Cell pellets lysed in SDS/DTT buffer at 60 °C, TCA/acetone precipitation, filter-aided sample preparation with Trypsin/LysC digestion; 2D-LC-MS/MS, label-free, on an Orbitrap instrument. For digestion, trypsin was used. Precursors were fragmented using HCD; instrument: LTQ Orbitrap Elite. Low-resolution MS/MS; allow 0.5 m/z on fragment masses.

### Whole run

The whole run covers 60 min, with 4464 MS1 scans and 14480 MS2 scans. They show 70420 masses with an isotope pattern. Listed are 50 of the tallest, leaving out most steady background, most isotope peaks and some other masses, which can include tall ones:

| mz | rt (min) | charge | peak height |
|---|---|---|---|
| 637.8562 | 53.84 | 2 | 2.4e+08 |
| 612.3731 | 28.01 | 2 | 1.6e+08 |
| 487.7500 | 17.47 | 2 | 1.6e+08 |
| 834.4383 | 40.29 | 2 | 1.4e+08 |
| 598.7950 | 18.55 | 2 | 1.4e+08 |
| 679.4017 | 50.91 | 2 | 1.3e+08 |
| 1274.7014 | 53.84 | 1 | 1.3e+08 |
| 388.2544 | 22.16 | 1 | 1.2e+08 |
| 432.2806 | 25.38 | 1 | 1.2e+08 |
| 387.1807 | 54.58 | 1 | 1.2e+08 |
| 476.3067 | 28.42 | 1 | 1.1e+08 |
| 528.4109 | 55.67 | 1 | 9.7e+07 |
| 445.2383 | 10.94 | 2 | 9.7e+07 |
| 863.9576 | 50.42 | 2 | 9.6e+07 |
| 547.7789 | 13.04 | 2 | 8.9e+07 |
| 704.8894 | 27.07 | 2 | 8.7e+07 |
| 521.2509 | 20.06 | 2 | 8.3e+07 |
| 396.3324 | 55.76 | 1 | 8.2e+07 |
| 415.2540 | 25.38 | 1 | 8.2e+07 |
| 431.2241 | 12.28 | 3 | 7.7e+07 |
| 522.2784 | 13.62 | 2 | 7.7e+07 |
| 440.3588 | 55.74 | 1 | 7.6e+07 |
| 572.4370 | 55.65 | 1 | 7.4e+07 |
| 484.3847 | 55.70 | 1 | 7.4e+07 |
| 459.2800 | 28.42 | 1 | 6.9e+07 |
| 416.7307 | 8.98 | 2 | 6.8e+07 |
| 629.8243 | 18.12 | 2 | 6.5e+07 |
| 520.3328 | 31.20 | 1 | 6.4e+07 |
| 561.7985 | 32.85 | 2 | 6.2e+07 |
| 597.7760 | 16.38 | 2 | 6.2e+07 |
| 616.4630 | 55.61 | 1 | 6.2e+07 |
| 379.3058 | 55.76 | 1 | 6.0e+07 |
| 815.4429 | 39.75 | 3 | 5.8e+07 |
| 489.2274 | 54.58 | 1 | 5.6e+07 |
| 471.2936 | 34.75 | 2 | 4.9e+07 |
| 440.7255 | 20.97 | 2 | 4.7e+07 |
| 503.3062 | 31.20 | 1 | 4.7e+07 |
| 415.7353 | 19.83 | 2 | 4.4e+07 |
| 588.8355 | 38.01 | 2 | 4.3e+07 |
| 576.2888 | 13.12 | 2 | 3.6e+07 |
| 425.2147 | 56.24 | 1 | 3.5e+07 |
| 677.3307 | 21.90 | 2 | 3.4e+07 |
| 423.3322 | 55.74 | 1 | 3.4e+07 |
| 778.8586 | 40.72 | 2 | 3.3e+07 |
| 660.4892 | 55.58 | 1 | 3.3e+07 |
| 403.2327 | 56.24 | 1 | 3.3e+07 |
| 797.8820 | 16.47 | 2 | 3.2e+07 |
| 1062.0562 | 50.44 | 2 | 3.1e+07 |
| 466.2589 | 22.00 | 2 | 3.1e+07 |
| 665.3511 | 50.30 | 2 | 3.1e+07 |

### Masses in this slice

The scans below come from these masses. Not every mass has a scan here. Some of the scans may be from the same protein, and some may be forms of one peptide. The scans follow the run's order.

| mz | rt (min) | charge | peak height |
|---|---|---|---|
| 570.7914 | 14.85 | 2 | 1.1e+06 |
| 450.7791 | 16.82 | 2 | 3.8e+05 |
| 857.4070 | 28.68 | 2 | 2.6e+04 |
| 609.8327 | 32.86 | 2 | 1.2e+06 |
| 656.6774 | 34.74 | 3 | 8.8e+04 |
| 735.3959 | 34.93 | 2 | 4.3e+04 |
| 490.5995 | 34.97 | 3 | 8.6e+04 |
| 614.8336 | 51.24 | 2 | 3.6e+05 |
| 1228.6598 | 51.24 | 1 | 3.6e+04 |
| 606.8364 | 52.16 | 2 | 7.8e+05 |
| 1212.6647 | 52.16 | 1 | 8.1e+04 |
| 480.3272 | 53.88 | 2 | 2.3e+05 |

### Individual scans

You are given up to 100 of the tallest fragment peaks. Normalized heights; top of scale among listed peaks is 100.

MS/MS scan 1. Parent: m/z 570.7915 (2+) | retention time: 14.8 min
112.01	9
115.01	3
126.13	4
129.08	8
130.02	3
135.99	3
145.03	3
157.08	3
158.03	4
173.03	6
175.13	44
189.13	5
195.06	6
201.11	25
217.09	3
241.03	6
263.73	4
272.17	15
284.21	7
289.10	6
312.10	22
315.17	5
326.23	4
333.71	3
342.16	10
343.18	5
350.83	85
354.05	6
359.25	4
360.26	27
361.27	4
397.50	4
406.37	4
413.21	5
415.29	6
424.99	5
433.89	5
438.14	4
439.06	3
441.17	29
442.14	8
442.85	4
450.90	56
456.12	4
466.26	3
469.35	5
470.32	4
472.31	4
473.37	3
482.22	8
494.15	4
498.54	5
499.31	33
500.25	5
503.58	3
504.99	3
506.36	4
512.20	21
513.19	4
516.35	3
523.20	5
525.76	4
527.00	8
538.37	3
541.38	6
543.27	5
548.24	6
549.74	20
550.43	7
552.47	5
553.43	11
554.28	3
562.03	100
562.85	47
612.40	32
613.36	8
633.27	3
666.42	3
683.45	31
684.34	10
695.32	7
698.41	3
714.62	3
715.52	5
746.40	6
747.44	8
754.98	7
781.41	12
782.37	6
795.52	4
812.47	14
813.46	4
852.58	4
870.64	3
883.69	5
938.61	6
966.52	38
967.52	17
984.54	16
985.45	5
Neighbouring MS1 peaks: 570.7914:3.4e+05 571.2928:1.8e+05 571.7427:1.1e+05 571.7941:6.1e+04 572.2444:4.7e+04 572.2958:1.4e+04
Interpreted peaks:
ion	m/z
b1	112.01
y1-H2O	157.08
y1	175.13
b2	241.03
y2-NH3	272.17
a3	284.21
y2	289.10
b3	312.10
y3-H2O	342.16
y6++	350.83
y3	360.26
y3 isotope	361.27
a4	413.21
b4	441.17
b4 isotope	442.14
y8++	450.90
b5-H2O	494.15
y4-NH3	499.31
y4-NH3 isotope	500.25
b5	512.20
b5 isotope	513.19
y4	516.35
precursor-H2O++	562.03
y5-NH3	612.40
y5-NH3 isotope	613.36
y6-NH3	683.45
y6-NH3 isotope	684.34
b7	781.41
b7 isotope	782.37
y7-NH3	812.47
y7-NH3 isotope	813.46
b8	852.58
b9	966.52
b9 isotope	967.52
Leading candidate: (pyro)-QEAEALRANR (confidence 99%)
Source protein: Serine--tRNA ligase (Ccel_3183, B8I0E7)

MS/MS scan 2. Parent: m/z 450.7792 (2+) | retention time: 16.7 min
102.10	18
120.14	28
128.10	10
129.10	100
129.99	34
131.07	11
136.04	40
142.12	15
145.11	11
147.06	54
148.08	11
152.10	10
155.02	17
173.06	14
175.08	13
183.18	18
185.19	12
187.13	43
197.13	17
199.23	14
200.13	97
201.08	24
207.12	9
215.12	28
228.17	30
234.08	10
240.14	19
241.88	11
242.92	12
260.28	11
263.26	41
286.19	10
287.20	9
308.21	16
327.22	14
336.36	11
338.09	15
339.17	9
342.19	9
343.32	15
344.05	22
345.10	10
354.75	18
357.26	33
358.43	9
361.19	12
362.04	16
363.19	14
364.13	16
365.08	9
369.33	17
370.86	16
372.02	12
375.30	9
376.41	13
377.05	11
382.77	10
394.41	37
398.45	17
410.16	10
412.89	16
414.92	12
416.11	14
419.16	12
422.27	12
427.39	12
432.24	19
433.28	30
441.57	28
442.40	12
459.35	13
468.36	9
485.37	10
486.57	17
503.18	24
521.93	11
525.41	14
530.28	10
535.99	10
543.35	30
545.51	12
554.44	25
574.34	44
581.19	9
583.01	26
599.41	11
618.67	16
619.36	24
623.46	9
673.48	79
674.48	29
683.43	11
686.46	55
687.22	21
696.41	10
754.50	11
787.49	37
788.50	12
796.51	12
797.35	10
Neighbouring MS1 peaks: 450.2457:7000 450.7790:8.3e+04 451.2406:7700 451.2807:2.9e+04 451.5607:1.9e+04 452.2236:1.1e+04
Interpreted peaks: no assignments
Leading candidate: no confident match

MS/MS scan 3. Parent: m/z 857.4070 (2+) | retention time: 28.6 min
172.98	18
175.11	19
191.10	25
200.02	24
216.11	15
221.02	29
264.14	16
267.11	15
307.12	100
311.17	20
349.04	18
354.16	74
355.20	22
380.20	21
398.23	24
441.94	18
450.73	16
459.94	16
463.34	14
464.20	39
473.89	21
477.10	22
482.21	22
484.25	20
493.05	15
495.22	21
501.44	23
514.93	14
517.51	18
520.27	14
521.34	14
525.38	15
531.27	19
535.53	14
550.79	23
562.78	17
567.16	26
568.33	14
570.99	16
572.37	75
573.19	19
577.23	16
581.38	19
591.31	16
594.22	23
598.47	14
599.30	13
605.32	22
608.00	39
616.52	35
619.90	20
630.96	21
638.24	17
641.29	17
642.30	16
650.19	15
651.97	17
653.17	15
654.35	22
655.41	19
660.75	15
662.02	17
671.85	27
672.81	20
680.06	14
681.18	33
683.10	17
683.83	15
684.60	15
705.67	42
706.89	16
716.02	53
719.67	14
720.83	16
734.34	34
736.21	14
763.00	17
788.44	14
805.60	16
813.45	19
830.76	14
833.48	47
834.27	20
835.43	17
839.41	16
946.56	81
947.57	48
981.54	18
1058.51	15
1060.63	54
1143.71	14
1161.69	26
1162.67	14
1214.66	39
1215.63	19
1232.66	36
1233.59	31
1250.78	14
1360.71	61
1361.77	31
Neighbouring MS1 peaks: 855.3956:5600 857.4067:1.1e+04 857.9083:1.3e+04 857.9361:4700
Interpreted peaks:
ion	m/z
y2	191.10
y3	354.16
y3 isotope	355.20
b3	380.20
y4-H2O	464.20
y4	482.21
b5	605.32
y6	654.35
b6	734.34
b7	833.48
b8	946.56
b8 isotope	947.57
b9	1060.63
b10	1161.69
b10 isotope	1162.67
b11-H2O	1214.66
b11	1232.66
b11 isotope	1233.59
b12	1360.71
b12 isotope	1361.77
Leading candidate: IEHPQEVINTAQYGD (confidence 99%)
Source protein: FAD dependent oxidoreductase (Ccel_1203, B8I0I5)

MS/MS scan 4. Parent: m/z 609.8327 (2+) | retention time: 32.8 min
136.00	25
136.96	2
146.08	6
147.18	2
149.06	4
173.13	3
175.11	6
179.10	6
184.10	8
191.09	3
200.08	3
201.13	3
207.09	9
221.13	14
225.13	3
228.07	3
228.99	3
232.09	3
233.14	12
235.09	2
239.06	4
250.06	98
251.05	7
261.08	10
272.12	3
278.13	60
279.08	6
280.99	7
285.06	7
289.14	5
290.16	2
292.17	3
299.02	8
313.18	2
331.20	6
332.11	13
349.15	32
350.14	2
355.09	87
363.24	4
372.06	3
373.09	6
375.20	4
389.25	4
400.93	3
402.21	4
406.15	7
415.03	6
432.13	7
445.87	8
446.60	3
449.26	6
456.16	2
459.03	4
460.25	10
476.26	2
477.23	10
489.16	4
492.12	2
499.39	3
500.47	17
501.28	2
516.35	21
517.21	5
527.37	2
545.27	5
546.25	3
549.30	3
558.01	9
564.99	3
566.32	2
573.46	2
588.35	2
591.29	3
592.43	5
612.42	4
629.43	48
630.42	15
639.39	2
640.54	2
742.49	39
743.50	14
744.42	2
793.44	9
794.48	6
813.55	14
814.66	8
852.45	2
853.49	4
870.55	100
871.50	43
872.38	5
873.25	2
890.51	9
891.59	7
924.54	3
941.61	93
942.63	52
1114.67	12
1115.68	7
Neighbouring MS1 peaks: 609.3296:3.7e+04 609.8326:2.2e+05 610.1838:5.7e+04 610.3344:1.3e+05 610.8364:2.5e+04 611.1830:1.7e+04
Interpreted peaks:
ion	m/z
immonium Y	136.00
y1	175.11
a2	250.06
b2-NH3	261.08
b2	278.13
y2	289.14
b3-H2O	331.20
b3-NH3	332.11
b3	349.15
b3 isotope	350.14
b4-NH3	389.25
y3	402.21
b4	406.15
a5	449.26
b5-NH3	460.25
b5	477.23
y4	516.35
y4 isotope	517.21
y5-NH3	612.42
y5	629.43
y5 isotope	630.42
y6	742.49
y6 isotope	743.50
y7	813.55
y7 isotope	814.66
y8-NH3	853.49
y8	870.55
y8 isotope	871.50
y9-NH3	924.54
y9	941.61
y9 isotope	942.63
Leading candidate: NYAGAIINLNR (confidence 99%)
Source protein: TPR repeat-containing protein (Ccel_0010, B8I3S1)

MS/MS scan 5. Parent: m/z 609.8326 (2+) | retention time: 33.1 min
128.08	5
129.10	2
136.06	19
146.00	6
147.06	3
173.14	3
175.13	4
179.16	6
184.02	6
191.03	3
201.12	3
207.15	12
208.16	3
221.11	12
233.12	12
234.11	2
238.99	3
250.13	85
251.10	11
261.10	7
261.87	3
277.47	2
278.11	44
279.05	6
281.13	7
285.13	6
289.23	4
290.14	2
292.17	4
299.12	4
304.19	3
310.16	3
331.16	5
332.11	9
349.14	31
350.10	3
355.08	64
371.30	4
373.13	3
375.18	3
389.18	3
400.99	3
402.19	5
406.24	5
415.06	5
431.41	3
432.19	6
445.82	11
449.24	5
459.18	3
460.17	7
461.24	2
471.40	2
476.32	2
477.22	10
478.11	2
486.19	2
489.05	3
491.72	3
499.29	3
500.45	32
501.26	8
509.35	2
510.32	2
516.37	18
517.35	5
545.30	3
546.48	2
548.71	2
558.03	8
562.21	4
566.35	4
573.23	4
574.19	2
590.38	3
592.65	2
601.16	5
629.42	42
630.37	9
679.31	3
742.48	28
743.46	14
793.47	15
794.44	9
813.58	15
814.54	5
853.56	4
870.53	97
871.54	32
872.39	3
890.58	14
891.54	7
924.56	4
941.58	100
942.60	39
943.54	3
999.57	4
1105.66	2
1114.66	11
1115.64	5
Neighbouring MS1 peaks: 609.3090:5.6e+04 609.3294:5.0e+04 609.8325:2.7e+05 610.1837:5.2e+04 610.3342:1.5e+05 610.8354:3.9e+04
The same precursor as scan 4 and at about the same time. Recurring here: that scan's y2, y3, y4, y5, y6, y7, y8 and y9.
Interpreted peaks:
ion	m/z
immonium Y	136.06
y1	175.13
a2	250.13
b2-NH3	261.10
b2	278.11
y2	289.23
b3-H2O	331.16
b3-NH3	332.11
b3	349.14
b3 isotope	350.10
b4-NH3	389.18
y3	402.19
b4	406.24
a5	449.24
b5-H2O	459.18
b5-NH3	460.17
b5-NH3 isotope	461.24
b5	477.22
b5 isotope	478.11
y4-NH3	499.29
y4	516.37
y4 isotope	517.35
b6-NH3	573.23
b6	590.38
y5	629.42
y5 isotope	630.37
y6	742.48
y6 isotope	743.46
y7	813.58
y7 isotope	814.54
y8	870.53
y8 isotope	871.54
y9-NH3	924.56
y9	941.58
y9 isotope	942.60
Leading candidate: NYAGAIINLNR (confidence 99%)
Source protein: TPR repeat-containing protein (Ccel_0010, B8I3S1)

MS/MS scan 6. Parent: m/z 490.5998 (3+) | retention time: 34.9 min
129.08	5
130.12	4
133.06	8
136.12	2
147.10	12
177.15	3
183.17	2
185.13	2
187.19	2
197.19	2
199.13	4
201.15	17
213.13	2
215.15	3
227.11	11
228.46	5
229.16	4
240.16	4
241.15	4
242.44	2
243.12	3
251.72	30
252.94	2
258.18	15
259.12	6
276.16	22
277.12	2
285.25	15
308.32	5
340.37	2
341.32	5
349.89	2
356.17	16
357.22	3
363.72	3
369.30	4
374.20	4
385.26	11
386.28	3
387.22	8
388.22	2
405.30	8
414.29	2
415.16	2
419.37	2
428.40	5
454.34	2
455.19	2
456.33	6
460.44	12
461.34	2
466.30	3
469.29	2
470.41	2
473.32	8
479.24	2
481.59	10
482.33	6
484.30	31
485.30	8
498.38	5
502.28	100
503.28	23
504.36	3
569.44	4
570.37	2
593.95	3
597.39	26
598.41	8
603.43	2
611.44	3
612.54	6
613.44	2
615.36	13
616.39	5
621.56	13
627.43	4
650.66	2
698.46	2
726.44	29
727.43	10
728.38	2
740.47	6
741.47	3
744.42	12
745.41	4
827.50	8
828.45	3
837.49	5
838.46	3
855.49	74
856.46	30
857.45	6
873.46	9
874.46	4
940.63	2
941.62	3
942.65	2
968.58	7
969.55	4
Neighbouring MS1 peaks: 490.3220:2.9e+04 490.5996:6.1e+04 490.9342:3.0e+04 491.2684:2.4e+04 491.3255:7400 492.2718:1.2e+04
Interpreted peaks:
ion	m/z
y1-H2O	129.08
y1	147.10
a2	201.15
b2	229.16
y4++	251.72
y2-H2O	258.18
y2	276.16
b3	385.26
b3 isotope	386.28
y3-H2O	387.22
y3-H2O isotope	388.22
y3	405.30
b4-H2O	466.30
b4	484.30
b4 isotope	485.30
y4	502.28
y4 isotope	503.28
b5	597.39
b5 isotope	598.41
y5	615.36
y5 isotope	616.39
y10++	621.56
b6	726.44
b6 isotope	727.43
y6	744.42
y6 isotope	745.41
b7-H2O	837.49
b7	855.49
b7 isotope	856.46
y7	873.46
y7 isotope	874.46
b8	968.58
Leading candidate: DIRVIEELPEEK (confidence 99%)
Source protein: FAD dependent oxidoreductase (Ccel_1203, B8I0I5)

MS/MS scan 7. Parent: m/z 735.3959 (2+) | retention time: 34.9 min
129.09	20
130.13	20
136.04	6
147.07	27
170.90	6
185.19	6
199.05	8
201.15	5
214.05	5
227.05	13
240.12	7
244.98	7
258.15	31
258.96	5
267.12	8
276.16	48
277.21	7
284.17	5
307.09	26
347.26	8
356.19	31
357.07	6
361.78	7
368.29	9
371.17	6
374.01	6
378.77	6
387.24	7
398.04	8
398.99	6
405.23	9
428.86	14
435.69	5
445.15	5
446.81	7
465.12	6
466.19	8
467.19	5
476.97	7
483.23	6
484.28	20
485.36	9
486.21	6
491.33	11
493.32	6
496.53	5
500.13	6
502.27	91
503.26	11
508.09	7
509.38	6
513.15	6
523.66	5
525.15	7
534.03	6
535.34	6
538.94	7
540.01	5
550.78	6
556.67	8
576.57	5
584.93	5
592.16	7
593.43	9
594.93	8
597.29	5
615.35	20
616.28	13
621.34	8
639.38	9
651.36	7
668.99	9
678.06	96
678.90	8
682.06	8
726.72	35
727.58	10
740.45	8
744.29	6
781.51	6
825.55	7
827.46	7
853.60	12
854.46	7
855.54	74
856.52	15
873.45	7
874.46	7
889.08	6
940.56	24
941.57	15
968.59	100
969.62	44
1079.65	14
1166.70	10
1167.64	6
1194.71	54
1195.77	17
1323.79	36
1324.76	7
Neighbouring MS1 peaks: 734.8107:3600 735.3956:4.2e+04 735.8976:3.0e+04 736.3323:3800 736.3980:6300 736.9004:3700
Same neutral mass as scan 6, at another charge and at about the same time. Recurring here: scan 6's b8, y1, y2, y3, y4, y5, y7 and y10++.
Interpreted peaks:
ion	m/z
y1-H2O	129.09
y1	147.07
a2	201.15
y2-H2O	258.15
y2	276.16
b3-NH3	368.29
y3-H2O	387.24
y3	405.23
b4	484.28
y4	502.27
y4 isotope	503.26
y5	615.35
y10++	621.34
y11-H2O++	668.99
y11++	678.06
precursor-H2O++	726.72
a7	827.46
b7	855.54
b7 isotope	856.52
y7	873.45
a8	940.56
b8	968.59
b8 isotope	969.62
a10	1166.70
b10	1194.71
b10 isotope	1195.77
b11	1323.79
b11 isotope	1324.76
Leading candidate: DIRVIEELPEEK (confidence 99%)
Source protein: FAD dependent oxidoreductase (Ccel_1203, B8I0I5)

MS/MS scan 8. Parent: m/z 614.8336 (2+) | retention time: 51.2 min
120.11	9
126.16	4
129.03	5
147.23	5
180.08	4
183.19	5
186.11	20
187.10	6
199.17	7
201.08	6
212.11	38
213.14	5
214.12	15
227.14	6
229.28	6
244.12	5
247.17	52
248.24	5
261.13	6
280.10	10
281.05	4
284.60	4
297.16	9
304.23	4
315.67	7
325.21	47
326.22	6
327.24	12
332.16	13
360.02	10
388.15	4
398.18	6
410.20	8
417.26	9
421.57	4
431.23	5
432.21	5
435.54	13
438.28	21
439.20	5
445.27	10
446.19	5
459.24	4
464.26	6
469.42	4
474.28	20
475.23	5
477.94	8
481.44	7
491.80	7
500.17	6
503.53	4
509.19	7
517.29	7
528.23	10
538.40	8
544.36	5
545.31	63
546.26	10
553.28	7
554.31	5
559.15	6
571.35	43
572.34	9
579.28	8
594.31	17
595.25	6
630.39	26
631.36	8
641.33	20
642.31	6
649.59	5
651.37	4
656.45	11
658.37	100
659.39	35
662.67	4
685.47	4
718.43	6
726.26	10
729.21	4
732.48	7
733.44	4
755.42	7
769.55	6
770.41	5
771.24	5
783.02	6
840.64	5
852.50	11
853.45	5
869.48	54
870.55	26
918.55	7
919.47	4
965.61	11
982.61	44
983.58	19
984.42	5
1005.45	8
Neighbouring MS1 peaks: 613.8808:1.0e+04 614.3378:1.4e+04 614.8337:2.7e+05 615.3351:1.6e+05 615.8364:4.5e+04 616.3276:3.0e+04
Interpreted peaks:
ion	m/z
a2	186.11
b2	214.12
y2	247.17
b3	327.24
b4 or y4	474.28
a5	517.29
b5-NH3	528.23
b5	545.31
b5 isotope	546.26
y5	571.35
y5 isotope	572.34
a6	630.39
b6-NH3	641.33
b6-NH3 isotope	642.31
b6	658.37
b6 isotope	659.39
b8-NH3	852.50
b8-NH3 isotope	853.45
b8	869.48
b8 isotope	870.55
b9-NH3	965.61
b9	982.61
b9 isotope	983.58
Leading candidate: NVLM(ox)AIPNIID (confidence 99%)
Source protein: Serine--tRNA ligase (Ccel_3183, B8I0E7)

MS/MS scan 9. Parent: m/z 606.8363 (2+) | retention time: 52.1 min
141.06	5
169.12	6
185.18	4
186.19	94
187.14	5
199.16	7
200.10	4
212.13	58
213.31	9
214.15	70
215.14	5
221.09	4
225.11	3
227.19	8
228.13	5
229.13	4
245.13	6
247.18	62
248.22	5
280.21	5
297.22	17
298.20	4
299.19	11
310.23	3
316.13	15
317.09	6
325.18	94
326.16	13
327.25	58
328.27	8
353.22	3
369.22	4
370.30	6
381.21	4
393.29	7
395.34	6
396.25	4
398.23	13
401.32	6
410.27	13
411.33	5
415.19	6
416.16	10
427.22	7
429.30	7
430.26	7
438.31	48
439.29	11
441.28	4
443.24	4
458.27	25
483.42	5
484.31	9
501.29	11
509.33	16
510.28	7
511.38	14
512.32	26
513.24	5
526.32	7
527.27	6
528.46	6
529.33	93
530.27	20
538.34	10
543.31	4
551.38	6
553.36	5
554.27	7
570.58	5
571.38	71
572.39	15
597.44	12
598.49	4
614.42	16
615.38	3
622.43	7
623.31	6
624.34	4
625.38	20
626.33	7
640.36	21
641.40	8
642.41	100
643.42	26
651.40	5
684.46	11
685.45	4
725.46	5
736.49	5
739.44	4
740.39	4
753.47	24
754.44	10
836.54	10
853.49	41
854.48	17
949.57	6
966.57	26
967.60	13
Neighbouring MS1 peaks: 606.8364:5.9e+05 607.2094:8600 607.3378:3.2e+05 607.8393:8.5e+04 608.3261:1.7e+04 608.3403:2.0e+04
Relative to scan 8, this peptide measures about 15.99 Da lighter. Recurring here: that scan's b2, b3, y2 and y5. Moved by the same mass: that scan's b5 to 529.33, b6 to 642.41, b8 to 853.49, b9 to 966.57.
Interpreted peaks:
ion	m/z
a2	186.19
b2	214.15
y2	247.18
a3	299.19
b3-NH3	310.23
b3	327.25
b4-NH3	441.28
b4	458.27
a5	501.29
b5-H2O	511.38
b5-NH3	512.32
b5-NH3 isotope	513.24
b5	529.33
b5 isotope	530.27
y5-H2O	553.36
y5-NH3	554.27
y5	571.38
y5 isotope	572.39
a6	614.42
b6-NH3	625.38
b6-NH3 isotope	626.33
b6	642.41
b6 isotope	643.42
y6	684.46
y6 isotope	685.45
b7	739.44
b8-NH3	836.54
b8	853.49
b8 isotope	854.48
b9-NH3	949.57
b9	966.57
b9 isotope	967.60
Leading candidate: NVLMAIPNIID (confidence 99%)
Source protein: Serine--tRNA ligase (Ccel_3183, B8I0E7)

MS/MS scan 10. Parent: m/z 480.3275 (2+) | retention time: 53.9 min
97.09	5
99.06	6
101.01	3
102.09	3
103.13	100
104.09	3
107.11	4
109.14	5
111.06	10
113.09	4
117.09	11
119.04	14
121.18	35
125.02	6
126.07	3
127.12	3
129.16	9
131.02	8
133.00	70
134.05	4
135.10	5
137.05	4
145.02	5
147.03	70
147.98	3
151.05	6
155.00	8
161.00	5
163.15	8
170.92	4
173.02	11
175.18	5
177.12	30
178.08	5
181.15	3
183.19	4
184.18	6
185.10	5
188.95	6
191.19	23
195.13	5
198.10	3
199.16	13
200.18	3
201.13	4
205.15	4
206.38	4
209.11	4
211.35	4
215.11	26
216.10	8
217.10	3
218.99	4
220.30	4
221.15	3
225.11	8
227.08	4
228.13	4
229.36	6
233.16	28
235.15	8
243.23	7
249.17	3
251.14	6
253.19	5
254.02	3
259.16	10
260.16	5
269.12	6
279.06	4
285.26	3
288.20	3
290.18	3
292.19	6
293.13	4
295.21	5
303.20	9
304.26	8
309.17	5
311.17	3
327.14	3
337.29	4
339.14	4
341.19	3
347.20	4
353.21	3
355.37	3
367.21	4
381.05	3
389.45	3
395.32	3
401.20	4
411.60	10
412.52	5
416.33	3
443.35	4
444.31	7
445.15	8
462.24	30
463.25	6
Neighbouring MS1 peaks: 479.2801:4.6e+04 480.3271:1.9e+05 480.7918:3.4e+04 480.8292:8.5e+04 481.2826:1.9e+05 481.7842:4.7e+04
Interpreted peaks: no assignments
Leading candidate: no confident match

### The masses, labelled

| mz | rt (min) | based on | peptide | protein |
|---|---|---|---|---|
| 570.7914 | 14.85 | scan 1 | (pyro)-QEAEALRANR | Serine--tRNA ligase (B8I0E7) |
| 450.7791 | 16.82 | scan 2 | unlabelled | - |
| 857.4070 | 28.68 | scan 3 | IEHPQEVINTAQYGD | FAD dependent oxidoreductase (B8I0I5) |
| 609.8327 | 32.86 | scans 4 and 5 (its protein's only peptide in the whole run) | NYAGAIINLNR | TPR repeat-containing protein (B8I3S1) (rests on one peptide) |
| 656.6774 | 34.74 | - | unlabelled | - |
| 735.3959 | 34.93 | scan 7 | DIRVIEELPEEK | FAD dependent oxidoreductase (B8I0I5) |
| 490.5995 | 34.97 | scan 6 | DIRVIEELPEEK | FAD dependent oxidoreductase (B8I0I5) |
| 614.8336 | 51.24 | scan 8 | NVLM(ox)AIPNIID | Serine--tRNA ligase (B8I0E7) |
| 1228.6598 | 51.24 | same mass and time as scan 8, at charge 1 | NVLM(ox)AIPNIID | Serine--tRNA ligase (B8I0E7) |
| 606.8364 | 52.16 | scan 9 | NVLMAIPNIID | Serine--tRNA ligase (B8I0E7) |
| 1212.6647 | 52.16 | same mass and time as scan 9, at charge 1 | NVLMAIPNIID | Serine--tRNA ligase (B8I0E7) |
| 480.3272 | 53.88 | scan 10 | unlabelled | - |

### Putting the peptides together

- Scans 1, 8 and 9: 2 peptides of Serine--tRNA ligase (Ccel_3183, B8I0E7). These scans cover residues 45-54 and 103-113 of its 425 residues.
- Scans 3, 6 and 7: 2 peptides of FAD dependent oxidoreductase (Ccel_1203, B8I0I5). These scans cover residues 71-82 and 284-298 of its 526 residues.